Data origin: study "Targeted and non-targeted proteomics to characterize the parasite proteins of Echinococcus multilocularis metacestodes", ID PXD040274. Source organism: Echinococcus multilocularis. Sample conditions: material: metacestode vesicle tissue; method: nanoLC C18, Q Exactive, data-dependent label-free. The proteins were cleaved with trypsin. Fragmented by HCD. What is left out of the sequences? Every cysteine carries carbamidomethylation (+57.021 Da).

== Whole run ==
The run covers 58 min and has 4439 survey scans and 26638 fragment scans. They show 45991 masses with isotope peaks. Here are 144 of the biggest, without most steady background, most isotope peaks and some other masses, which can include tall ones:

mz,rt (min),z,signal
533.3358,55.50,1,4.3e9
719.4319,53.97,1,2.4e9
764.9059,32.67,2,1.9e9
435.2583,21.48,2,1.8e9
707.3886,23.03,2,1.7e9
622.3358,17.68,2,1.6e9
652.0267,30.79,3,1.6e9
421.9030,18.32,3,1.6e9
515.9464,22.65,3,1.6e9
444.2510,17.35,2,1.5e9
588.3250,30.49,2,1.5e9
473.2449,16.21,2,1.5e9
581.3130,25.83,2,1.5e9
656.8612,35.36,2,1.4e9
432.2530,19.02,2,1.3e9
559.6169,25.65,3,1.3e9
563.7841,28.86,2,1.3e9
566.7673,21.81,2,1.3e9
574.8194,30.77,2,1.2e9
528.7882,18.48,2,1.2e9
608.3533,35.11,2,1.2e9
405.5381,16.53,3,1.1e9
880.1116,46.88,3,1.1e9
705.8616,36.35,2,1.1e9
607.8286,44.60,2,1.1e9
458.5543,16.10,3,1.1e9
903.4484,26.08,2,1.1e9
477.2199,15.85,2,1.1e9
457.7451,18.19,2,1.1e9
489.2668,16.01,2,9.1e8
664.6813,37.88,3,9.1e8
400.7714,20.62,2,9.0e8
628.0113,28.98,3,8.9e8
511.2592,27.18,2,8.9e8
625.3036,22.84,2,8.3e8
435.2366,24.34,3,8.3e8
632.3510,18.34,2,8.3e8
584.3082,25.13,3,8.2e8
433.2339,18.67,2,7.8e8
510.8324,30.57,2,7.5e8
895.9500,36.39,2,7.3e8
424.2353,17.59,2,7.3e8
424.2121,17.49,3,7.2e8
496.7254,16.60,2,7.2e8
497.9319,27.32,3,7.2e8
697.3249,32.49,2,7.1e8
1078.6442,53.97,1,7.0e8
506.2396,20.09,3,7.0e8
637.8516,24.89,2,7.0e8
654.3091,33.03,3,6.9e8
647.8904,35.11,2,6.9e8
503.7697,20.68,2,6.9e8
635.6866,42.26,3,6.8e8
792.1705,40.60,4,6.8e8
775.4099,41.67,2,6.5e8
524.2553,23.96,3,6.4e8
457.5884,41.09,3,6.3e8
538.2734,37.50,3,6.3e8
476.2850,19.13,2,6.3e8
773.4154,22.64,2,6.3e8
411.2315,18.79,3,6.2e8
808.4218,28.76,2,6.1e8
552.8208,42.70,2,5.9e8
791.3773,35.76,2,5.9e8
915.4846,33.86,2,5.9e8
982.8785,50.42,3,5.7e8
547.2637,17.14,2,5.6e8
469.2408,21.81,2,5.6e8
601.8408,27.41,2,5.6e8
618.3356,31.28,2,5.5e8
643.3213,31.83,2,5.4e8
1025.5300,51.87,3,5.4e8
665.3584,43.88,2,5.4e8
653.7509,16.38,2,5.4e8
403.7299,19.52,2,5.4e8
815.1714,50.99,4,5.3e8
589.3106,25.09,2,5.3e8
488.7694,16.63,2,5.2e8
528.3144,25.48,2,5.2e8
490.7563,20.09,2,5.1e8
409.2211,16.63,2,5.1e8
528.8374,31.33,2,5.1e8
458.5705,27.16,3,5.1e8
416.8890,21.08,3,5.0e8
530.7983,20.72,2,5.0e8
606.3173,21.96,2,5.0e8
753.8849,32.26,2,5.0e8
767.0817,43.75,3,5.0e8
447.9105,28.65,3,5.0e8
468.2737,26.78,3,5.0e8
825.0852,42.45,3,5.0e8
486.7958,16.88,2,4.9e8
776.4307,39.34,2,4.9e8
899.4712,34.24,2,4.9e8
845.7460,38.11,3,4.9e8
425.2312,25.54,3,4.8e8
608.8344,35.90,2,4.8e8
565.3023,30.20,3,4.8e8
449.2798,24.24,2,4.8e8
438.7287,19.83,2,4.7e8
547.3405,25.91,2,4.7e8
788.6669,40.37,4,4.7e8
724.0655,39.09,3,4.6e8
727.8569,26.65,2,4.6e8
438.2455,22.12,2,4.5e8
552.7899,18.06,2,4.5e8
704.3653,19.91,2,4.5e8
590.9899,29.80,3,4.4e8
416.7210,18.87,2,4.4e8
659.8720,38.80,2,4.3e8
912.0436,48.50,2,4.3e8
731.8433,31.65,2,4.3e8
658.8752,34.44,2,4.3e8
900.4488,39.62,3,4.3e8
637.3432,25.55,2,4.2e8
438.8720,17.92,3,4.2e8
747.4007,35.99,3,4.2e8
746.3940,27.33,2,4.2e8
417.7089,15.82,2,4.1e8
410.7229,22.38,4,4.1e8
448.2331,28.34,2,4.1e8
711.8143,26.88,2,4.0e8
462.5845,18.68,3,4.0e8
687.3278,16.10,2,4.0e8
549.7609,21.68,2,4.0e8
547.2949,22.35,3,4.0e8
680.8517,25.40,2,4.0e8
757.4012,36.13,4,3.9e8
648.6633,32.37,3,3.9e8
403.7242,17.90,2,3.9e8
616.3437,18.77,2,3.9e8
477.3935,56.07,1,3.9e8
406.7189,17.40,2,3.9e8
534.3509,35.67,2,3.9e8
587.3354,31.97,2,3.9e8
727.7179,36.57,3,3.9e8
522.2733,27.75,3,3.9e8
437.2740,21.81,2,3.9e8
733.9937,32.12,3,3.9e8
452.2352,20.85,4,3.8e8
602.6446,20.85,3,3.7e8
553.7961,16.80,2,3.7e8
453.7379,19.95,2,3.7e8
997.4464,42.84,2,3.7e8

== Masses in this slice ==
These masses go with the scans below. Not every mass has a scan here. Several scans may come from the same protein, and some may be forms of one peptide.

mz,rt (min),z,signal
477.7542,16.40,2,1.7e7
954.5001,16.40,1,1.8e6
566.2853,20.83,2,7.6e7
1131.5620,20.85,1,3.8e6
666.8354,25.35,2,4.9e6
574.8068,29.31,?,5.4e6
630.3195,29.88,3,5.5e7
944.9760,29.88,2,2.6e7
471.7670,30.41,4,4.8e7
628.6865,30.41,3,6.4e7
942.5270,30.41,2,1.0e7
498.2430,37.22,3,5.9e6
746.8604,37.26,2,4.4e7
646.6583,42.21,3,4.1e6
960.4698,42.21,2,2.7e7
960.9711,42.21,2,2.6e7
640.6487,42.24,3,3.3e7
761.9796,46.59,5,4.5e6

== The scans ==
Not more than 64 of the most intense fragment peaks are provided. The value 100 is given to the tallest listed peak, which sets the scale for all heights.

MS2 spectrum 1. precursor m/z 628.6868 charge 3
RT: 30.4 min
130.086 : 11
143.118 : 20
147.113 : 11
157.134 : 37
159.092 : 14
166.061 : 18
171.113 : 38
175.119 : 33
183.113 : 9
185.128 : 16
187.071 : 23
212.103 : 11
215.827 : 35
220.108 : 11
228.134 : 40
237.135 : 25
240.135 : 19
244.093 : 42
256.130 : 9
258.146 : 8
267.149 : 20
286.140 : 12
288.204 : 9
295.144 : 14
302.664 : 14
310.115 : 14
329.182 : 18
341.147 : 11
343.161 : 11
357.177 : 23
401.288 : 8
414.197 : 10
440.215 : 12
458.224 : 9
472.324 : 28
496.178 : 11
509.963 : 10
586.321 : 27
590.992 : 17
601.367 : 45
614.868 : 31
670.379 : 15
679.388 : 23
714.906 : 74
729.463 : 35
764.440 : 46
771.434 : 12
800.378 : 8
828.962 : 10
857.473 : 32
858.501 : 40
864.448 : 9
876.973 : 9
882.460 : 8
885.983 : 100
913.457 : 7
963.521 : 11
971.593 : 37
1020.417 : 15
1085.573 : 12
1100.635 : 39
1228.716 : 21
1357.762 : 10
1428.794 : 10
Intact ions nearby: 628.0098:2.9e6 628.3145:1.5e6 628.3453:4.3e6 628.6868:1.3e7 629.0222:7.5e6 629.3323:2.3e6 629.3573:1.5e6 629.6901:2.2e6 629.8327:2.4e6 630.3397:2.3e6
Likeliest peptide: LGGEVAEKELEKEALLR
Estimated probability: 99%
From: Expressed protein (EmuJ_000990300, A0A068YFT6)
Fragment assignments: a2 143.118, int. AL-CO 157.134, b2 171.113, y1 175.119, int. AL 185.128, int. GE 187.071, b3 228.134, int. EK-H2O 240.135, int. GGE 244.093, int. EK 258.146, int. GEV 286.140, y2 288.204, a4 329.182, int. GGEV 343.161, b4 357.177, y3 401.288, int. AEKE 458.224, y4 472.324, y16^3 590.992, y5 601.367, y10^2 614.868, y11-H2O^2 670.379, y11^2 679.388, y12^2 714.906, y6 729.463, y13^2 764.440, y14^2 828.962, y15^2 857.473, y7 858.501, y16-H2O^2 876.973, y16^2 885.983, b9 913.457, y8 971.593, y9 1100.635, y10 1228.716, y11 1357.762, y12 1428.794

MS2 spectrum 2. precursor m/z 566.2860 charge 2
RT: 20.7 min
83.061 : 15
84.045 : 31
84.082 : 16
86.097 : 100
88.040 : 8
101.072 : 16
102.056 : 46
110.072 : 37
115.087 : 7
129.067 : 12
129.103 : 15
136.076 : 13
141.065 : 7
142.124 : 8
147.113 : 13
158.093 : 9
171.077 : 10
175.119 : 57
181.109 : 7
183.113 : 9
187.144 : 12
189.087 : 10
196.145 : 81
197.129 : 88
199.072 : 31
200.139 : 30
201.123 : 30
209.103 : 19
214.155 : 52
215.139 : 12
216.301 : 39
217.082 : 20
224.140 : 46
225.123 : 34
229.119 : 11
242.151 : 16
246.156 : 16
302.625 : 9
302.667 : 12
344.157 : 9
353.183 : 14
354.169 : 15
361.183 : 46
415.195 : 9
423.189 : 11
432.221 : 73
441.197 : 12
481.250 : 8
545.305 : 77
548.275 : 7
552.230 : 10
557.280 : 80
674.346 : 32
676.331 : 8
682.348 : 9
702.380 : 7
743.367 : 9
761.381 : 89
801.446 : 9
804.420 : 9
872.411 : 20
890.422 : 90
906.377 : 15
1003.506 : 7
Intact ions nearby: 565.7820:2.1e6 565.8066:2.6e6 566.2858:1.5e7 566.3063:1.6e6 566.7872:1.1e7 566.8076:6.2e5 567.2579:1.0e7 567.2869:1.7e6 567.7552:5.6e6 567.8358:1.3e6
Likeliest peptide: QLESELAGER
Estimated probability: 99%
From: Expressed protein (EmuJ_000990300, A0A068YFT6)
Fragment assignments: imm(E-H2O) 84.045, imm(L/I) 86.097, a1 101.072, imm(E) 102.056, int. AG 129.067, y1-NH3 158.093, y1 175.119, int. ES-CO 189.087, int. ES-H2O 199.072, a2 214.155, int. ES 217.082, b2-H2O 224.140, b2-NH3 225.123, b2 242.151, y3-NH3 344.157, b3-H2O 353.183, b3-NH3 354.169, y3 361.183, y4-NH3 415.195, y4 432.221, b4-NH3 441.197, y5 545.305, prec-H2O^2 557.280, y6 674.346, y7-H2O 743.367, y7 761.381, y8-H2O 872.411, y8 890.422, y9 1003.506

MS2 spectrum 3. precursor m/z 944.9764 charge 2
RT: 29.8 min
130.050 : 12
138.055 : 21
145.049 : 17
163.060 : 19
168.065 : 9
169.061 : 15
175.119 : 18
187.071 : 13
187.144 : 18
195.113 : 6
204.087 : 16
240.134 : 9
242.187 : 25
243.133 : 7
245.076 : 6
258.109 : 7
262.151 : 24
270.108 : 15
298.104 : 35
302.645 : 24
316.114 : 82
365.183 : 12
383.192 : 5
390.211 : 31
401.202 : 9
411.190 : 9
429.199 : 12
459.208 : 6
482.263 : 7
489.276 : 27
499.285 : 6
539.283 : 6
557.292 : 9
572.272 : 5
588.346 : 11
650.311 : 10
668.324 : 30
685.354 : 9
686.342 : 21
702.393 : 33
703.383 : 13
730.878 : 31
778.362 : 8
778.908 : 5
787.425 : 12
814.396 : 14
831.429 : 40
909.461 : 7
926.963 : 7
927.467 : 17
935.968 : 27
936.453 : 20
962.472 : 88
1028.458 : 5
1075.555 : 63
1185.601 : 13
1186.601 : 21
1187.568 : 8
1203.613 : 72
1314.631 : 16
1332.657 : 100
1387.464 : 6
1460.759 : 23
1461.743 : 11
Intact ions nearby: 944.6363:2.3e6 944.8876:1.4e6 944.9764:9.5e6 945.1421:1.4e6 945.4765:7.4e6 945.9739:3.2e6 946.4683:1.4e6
Likeliest peptide: EGELKEQLMENVVQSR
Estimated probability: 99%
From: Expressed protein (EmuJ_000990300, A0A068YFT6)
Fragment assignments: b2-H2O 169.061, y1 175.119, b2 187.071, int. LK 242.187, int. EL 243.133, int. EQ 258.109, y2 262.151, b3-H2O 298.104, b3 316.114, y3 390.211, a4 401.202, b4-H2O 411.190, b4 429.199, y4 489.276, int. LKEQ 499.285, b5-H2O 539.283, b5 557.292, y5 588.346, b6-H2O 668.324, y6-NH3 685.354, b6 686.342, y6 702.393, y12^2 730.878, y13-NH3^2 778.908, y13^2 787.425, b7 814.396, y7 831.429, b8-H2O 909.461, b8 927.467, prec-H2O^2 935.968, prec-NH3^2 936.453, y8 962.472, y9 1075.555, y10-H2O 1185.601, y10-NH3 1186.601, b10 1187.568, y10 1203.613, y11-H2O 1314.631, y11 1332.657, y12 1460.759

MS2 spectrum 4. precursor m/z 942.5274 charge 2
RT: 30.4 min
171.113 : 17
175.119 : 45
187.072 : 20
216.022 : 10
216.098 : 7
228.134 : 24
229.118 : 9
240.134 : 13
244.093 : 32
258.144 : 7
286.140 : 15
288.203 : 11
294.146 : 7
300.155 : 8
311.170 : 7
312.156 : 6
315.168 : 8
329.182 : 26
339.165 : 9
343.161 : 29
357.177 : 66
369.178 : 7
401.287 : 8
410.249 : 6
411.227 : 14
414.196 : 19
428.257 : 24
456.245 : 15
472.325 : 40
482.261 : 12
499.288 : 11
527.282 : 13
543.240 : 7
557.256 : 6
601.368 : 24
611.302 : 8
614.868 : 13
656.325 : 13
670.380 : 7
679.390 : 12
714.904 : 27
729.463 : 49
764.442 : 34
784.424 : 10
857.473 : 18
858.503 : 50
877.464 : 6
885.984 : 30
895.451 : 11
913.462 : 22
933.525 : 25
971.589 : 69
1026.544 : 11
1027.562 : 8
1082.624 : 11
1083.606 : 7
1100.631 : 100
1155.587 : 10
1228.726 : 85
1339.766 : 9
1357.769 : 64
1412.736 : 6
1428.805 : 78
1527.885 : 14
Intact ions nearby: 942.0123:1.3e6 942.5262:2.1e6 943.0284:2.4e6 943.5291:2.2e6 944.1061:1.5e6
Same neutral mass as scan 1, in a different charge state and at about the same time. Shared peaks include scan 1's y10^2, y11, y11^2, y12, y12^2, y13^2, y15^2 and y16^2.
Likeliest peptide: LGGEVAEKELEKEALLR
Estimated probability: 99%
From: Expressed protein (EmuJ_000990300, A0A068YFT6)
Fragment assignments: b2 171.113, y1 175.119, int. GE 187.072, b3 228.134, int. EV 229.118, int. EK-H2O 240.134, int. GGE 244.093, int. EK 258.144, int. GEV 286.140, y2 288.203, int. EVA 300.155, a4 329.182, b4-H2O 339.165, int. GGEV 343.161, b4 357.177, y3 401.287, b5 456.245, y4 472.325, a6 499.288, b6 527.282, y5 601.368, y10^2 614.868, b7 656.325, y11-H2O^2 670.380, y11^2 679.390, y12^2 714.904, y6 729.463, y13^2 764.442, b8 784.424, y15^2 857.473, y7 858.503, y16-NH3^2 877.464, y16^2 885.984, b9-H2O 895.451, b9 913.462, prec-H2O^2 933.525, y8 971.589, b10 1026.544, y9-H2O 1082.624, y9-NH3 1083.606, y9 1100.631, b11 1155.587, y10 1228.726, y11-H2O 1339.766, y11 1357.769, b13 1412.736, y12 1428.805, y13 1527.885

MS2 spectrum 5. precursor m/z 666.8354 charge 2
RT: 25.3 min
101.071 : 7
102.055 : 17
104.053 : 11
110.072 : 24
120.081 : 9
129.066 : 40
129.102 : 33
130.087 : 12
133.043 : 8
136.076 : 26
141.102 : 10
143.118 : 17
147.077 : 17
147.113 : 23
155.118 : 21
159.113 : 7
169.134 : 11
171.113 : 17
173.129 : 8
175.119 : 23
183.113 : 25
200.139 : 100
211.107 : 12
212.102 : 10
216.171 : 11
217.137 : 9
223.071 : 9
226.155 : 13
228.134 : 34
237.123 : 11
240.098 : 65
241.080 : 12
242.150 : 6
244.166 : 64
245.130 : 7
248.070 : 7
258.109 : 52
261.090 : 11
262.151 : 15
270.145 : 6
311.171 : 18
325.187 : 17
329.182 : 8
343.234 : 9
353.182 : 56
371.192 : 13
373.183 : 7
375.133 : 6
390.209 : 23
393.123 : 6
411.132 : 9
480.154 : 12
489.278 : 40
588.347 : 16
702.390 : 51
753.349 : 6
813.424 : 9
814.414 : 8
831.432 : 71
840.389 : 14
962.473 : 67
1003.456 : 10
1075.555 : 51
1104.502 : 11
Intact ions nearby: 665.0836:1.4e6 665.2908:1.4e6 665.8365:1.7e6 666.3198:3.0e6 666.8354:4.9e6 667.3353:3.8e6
Against scan 3, this peptide measures about 556.28 Da lighter. The peaks in common include that scan's y2, y3, y4, y5, y6, y7, y8 and y9. Moved by the same mass: that scan's b7 to 258.109 (b2 here), b8 to 371.192 (b3 here).
Likeliest peptide: EQLMENVVQSR
Estimated probability: 99%
From: Expressed protein (EmuJ_000990300, A0A068YFT6)
Fragment assignments: imm(Q) 101.071, a1 102.055, imm(M) 104.053, y1 175.119, int. VQ-CO 200.139, int. LM-CO 217.137, int. VQ 228.134, b2-H2O 240.098, b2-NH3 241.080, int. QL 242.150, int. LM 245.130, b2 258.109, int. ME 261.090, y2 262.151, b3-H2O 353.182, b3 371.192, y3-NH3 373.183, int. MEN 375.133, y3 390.209, y4 489.278, y5 588.347, y6 702.390, y7-H2O 813.424, y7 831.432, y8 962.473, y9 1075.555

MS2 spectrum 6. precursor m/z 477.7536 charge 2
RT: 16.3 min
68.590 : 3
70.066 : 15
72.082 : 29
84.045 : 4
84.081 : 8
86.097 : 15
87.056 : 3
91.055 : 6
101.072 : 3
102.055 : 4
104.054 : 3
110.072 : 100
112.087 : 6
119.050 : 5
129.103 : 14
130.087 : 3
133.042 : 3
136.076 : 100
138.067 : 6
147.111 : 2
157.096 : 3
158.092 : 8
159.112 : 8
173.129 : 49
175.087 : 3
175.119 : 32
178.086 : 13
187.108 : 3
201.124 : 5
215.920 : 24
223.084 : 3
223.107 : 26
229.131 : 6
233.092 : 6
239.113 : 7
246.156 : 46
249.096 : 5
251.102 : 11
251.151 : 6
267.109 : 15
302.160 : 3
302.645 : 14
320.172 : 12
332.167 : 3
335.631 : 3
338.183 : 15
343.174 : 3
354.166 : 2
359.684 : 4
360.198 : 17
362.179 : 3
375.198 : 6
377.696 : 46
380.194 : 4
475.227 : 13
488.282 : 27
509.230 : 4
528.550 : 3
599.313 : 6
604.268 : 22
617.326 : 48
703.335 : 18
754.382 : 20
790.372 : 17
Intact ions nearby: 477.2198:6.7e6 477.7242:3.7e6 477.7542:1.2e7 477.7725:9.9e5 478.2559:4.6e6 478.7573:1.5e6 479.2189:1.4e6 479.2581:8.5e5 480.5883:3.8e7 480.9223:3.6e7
Likeliest peptide: SLHELEAR
Estimated probability: 99%
From: Expressed protein (EmuJ_000990300, A0A068YFT6)
Fragment assignments: imm(E-H2O) 84.045, imm(L/I) 86.097, imm(E) 102.055, imm(H) 110.072, imm(R-NH3) 112.087, y1-NH3 158.092, a2 173.129, y1 175.119, b2 201.124, y2-NH3 229.131, int. HE-CO 239.113, y2 246.156, int. HE-H2O 249.096, int. LH 251.151, int. HE 267.109, b3-H2O 320.172, b3 338.183, y3 375.198, y6^2 377.696, int. LHE 380.194, y4 488.282, y5-H2O 599.313, y5 617.326, y6 754.382
Likely co-fragmented peptide: YSVEDNAR/2 at m/z 477.22, with b2 251.102, y3 360.198, y4 475.227, y5 604.268, y6 703.335, y7 790.372

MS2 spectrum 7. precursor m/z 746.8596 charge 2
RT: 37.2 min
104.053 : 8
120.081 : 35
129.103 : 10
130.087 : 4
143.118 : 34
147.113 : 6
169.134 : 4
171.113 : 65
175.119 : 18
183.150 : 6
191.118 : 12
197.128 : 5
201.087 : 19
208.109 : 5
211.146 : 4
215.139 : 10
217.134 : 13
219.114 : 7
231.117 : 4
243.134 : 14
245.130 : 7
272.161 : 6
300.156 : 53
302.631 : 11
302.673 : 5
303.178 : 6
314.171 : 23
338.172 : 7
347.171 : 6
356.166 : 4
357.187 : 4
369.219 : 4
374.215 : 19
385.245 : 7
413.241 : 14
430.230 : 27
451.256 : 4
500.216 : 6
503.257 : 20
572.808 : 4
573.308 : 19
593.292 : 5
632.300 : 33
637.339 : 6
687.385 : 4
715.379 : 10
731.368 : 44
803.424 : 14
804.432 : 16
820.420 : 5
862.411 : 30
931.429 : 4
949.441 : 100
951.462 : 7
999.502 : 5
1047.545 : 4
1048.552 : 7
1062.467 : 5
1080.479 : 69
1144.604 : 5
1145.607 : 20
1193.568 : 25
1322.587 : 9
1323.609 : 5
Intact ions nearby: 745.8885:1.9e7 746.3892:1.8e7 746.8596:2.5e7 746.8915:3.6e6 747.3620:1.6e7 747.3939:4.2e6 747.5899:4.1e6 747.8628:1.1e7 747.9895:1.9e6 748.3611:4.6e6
Likeliest peptide: VAELMSMVEEAGAR
Estimated probability: 99%
From: Expressed protein (EmuJ_000990300, A0A068YFT6)
Fragment assignments: imm(M) 104.053, a2 143.118, b2 171.113, y1 175.119, int. AE 201.087, int. EL-CO 215.139, int. MV 231.117, int. EL 243.134, int. LM 245.130, a3 272.161, b3 300.156, y3 303.178, int. AEL 314.171, y4-NH3 357.187, y4 374.215, a4 385.245, b4 413.241, y5 503.257, y6 632.300, y7 731.368, y8 862.411, y9-H2O 931.429, y9 949.441, y10-H2O 1062.467, y10 1080.479, y11 1193.568
Likely co-fragmented peptide: FAQPPFPLYPGEK/2 at m/z 745.89, with y1 147.113, b2 219.114, b3 347.171, y4 430.230, y5 593.292, y9 1047.545, y10 1144.604

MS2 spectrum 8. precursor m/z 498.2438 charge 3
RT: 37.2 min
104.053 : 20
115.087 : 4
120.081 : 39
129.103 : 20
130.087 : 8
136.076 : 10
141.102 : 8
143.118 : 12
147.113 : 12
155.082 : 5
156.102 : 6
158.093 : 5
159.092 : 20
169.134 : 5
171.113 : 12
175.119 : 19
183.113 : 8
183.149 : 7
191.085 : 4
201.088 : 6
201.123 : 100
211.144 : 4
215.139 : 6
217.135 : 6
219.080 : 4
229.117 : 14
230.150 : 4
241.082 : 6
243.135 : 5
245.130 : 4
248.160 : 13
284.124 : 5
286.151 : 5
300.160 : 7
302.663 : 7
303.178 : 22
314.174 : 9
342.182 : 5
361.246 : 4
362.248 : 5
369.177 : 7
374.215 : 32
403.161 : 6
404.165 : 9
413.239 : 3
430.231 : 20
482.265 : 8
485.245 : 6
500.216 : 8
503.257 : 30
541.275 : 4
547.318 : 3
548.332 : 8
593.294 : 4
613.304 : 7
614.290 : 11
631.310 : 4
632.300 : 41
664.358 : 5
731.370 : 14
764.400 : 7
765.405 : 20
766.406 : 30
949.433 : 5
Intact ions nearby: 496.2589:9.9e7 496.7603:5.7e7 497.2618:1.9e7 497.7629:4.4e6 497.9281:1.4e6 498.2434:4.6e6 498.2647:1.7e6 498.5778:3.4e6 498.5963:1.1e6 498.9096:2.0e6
Same neutral mass as scan 7, in a different charge state and at about the same time. Shared peaks include scan 7's b4, y1, y3, y4, y5, y6, y7 and y9.
Likeliest peptide: VAELMSMVEEAGAR
Estimated probability: 99%
From: Expressed protein (EmuJ_000990300, A0A068YFT6)
Fragment assignments: imm(M) 104.053, a2 143.118, y1-NH3 158.093, b2 171.113, y1 175.119, y3-NH3 286.151, y3 303.178, int. AEL 314.174, y4 374.215, b4 413.239, y5-H2O 485.245, y5 503.257, b6-H2O 613.304, y6-H2O 614.290, b6 631.310, y6 632.300, y7 731.370, y9 949.433

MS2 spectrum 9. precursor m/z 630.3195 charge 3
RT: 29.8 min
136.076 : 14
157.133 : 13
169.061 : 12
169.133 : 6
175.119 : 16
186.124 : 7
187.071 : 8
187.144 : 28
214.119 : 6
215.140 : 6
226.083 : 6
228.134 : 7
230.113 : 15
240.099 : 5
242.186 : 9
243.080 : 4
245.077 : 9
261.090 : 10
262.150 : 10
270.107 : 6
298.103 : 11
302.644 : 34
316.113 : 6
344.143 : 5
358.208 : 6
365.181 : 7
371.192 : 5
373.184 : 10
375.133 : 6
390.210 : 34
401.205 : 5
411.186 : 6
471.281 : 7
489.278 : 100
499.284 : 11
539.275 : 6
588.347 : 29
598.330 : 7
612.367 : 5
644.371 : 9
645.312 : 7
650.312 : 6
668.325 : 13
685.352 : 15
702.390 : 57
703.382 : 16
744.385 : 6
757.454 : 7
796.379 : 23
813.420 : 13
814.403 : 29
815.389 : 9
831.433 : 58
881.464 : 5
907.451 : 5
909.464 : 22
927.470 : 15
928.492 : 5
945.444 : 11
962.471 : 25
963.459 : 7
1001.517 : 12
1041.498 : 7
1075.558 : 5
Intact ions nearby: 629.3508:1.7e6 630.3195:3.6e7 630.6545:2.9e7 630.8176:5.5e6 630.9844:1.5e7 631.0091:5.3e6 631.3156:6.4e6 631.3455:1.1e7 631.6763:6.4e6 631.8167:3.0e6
The same neutral mass as scan 3, at another charge and at about the same time. Recurring here: that scan's y2, y3, y4, y5, y6, y7, y8 and y9.
Likeliest peptide: EGELKEQLMENVVQSR
Estimated probability: 99%
From: Expressed protein (EmuJ_000990300, A0A068YFT6)
Fragment assignments: b2-H2O 169.061, y1 175.119, int. NV-CO 186.124, b2 187.071, int. NV 214.119, int. VQ 228.134, int. LK 242.186, int. ME-H2O 243.080, int. ME 261.090, y2 262.150, b3-H2O 298.103, b3 316.113, int. EQL 371.192, y3-NH3 373.184, int. MEN 375.133, y3 390.210, b4-H2O 411.186, y4 489.278, int. LKEQ 499.284, y5 588.347, b6-H2O 668.325, y6 702.390, b7-H2O 796.379, y7-H2O 813.420, y7 831.433, b8-H2O 909.464, b8 927.470, y8-NH3 945.444, y8 962.471, b9-NH3 1041.498, y9 1075.558

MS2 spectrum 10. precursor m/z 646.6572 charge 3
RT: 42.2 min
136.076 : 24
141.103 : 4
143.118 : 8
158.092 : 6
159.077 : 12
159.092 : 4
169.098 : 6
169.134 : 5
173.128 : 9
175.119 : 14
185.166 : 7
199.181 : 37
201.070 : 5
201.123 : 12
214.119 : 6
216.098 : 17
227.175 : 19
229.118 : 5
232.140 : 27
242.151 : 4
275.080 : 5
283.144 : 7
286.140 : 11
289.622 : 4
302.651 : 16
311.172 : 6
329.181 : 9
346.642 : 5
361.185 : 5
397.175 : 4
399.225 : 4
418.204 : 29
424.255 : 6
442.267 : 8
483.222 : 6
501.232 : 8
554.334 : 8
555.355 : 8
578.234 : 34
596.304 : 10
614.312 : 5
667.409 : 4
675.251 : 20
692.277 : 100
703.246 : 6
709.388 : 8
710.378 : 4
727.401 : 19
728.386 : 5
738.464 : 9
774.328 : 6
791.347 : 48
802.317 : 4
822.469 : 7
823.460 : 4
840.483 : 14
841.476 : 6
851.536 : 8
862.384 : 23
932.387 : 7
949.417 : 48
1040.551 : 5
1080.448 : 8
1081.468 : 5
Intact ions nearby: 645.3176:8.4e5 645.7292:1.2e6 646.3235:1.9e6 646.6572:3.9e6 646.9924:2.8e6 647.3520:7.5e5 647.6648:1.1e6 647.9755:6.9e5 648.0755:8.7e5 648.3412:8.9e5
Likeliest peptide: LLSQLGDLM(ox)SAVNCGEGR via the M+2 peak
Estimated probability: 90%
From: Expressed protein (EmuJ_000990300, A0A068YFT6)
Fragment assignments: y1-NH3 158.092, int. SA 159.077, int. LS-CO 173.128, y1 175.119, a2 199.181, int. LS 201.123, int. VN 214.119, int. SQ 216.098, b2 227.175, int. DL 229.118, y2 232.140, int. QL 242.151, int. NC 275.080, int. LGD 286.140, y5^2 289.622, int. LSQ-H2O 311.172, int. LSQ 329.181, y6^2 346.642, y3 361.185, int. LGDL 399.225, y4 418.204, b4-H2O 424.255, b4 442.267, b5 555.355, y5 578.234, y6-NH3 675.251, y6 692.277, b7-H2O 709.388, b7-NH3 710.378, b7 727.401, y7-NH3 774.328, y7 791.347, b8-H2O 822.469, b8-NH3 823.460, b8 840.483, y8 862.384, y9-NH3 932.387, y9 949.417

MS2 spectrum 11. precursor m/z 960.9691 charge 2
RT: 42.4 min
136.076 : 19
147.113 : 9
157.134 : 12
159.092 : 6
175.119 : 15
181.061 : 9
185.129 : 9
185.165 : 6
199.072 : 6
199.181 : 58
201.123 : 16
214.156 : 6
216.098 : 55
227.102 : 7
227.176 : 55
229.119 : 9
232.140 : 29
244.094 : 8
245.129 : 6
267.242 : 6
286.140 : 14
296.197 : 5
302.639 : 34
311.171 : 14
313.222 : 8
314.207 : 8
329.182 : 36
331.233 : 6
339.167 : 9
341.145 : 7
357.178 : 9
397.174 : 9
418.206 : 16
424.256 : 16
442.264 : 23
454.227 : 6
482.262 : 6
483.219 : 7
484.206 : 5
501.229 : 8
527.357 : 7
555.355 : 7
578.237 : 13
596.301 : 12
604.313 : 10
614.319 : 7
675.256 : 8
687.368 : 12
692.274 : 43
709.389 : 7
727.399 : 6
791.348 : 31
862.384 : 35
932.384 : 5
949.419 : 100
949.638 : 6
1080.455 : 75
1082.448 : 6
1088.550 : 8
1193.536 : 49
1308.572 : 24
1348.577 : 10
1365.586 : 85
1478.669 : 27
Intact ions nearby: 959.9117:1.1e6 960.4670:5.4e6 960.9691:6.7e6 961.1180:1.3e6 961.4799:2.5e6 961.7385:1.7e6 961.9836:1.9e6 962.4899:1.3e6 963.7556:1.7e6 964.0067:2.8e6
Likeliest peptide: LLSQLGDLMSAVNCGEGR via the M+1 peak
Estimated probability: 99%
From: Expressed protein (EmuJ_000990300, A0A068YFT6)
Fragment assignments: y1 175.119, a2 199.181, int. LS 201.123, int. SQ 216.098, b2 227.176, int. DL 229.119, y2 232.140, int. GEG 244.094, int. LM 245.129, int. LGD 286.140, b3-H2O 296.197, int. LSQ-H2O 311.171, b3 314.207, int. LSQ 329.182, y4 418.206, b4-H2O 424.256, b4 442.264, a5 527.357, b5 555.355, y5 578.237, y6-NH3 675.256, y6 692.274, b7-H2O 709.389, b7 727.399, y7 791.348, y8 862.384, y9-NH3 932.384, y9 949.419, y10 1080.455, y11 1193.536, y12 1308.572, y13-NH3 1348.577, y13 1365.586, y14 1478.669

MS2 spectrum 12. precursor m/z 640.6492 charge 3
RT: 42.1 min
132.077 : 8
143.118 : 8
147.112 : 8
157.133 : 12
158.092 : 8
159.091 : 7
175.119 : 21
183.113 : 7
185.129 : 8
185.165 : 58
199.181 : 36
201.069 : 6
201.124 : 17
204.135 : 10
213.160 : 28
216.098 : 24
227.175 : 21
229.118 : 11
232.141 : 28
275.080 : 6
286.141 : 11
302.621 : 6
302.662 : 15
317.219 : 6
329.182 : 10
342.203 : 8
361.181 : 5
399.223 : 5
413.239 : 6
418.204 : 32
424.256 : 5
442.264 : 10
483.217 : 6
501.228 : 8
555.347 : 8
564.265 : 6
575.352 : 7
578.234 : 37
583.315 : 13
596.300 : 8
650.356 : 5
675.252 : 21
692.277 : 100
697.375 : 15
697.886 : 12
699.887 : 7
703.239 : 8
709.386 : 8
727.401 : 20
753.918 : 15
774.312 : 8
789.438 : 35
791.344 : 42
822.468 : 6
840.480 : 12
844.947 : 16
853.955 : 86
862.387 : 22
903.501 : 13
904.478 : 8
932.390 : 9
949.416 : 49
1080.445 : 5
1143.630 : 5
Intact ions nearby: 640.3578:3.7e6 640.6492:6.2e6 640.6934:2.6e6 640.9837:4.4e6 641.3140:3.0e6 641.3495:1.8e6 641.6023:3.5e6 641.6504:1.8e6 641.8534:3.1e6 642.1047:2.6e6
Likeliest peptide: LLSQLGDLMSAVNCGEGR
Estimated probability: 99%
From: Expressed protein (EmuJ_000990300, A0A068YFT6)
Fragment assignments: y1-NH3 158.092, y1 175.119, int. LS-H2O 183.113, a2 199.181, int. LS 201.124, int. SQ 216.098, b2 227.175, int. DL 229.118, y2 232.141, int. NC 275.080, int. LGD 286.141, int. LSQ 329.182, y3 361.181, int. LGDL 399.223, y4 418.204, b4-H2O 424.256, b4 442.264, b5 555.347, y5 578.234, y6-NH3 675.252, y6 692.277, b7-H2O 709.386, b7 727.401, y7-NH3 774.312, y7 791.344, b8-H2O 822.468, b8 840.480, y8 862.387, y9-NH3 932.390, y9 949.416, y10 1080.445

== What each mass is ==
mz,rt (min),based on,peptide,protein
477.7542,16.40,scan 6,SLHELEAR,Expressed protein (A0A068YFT6)
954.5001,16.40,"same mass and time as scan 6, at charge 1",SLHELEAR,Expressed protein (A0A068YFT6)
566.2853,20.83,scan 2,QLESELAGER,Expressed protein (A0A068YFT6)
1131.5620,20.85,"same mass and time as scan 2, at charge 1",QLESELAGER,Expressed protein (A0A068YFT6)
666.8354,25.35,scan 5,EQLMENVVQSR,Expressed protein (A0A068YFT6)
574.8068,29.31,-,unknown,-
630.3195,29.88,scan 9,EGELKEQLMENVVQSR,Expressed protein (A0A068YFT6)
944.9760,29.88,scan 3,EGELKEQLMENVVQSR,Expressed protein (A0A068YFT6)
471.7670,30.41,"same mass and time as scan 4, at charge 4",LGGEVAEKELEKEALLR,Expressed protein (A0A068YFT6)
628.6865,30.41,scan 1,LGGEVAEKELEKEALLR,Expressed protein (A0A068YFT6)
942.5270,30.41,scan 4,LGGEVAEKELEKEALLR,Expressed protein (A0A068YFT6)
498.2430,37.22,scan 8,VAELMSMVEEAGAR,Expressed protein (A0A068YFT6)
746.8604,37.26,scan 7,VAELMSMVEEAGAR,Expressed protein (A0A068YFT6)
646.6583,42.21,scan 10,LLSQLGDLM(ox)SAVNCGEGR via the M+2 peak,Expressed protein (A0A068YFT6)
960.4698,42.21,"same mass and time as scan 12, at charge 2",LLSQLGDLMSAVNCGEGR,Expressed protein (A0A068YFT6)
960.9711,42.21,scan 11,LLSQLGDLMSAVNCGEGR via the M+1 peak,Expressed protein (A0A068YFT6)
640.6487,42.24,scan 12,LLSQLGDLMSAVNCGEGR,Expressed protein (A0A068YFT6)
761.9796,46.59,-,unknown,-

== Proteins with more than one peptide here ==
- Scans 1, 2, 3, 4, 5, 6, 7, 8, 9, 10, 11 and 12: 7 peptides of Expressed protein (EmuJ_000990300, A0A068YFT6). These scans cover residues 195-202, 210-267 and 273-289 of its 395 residues.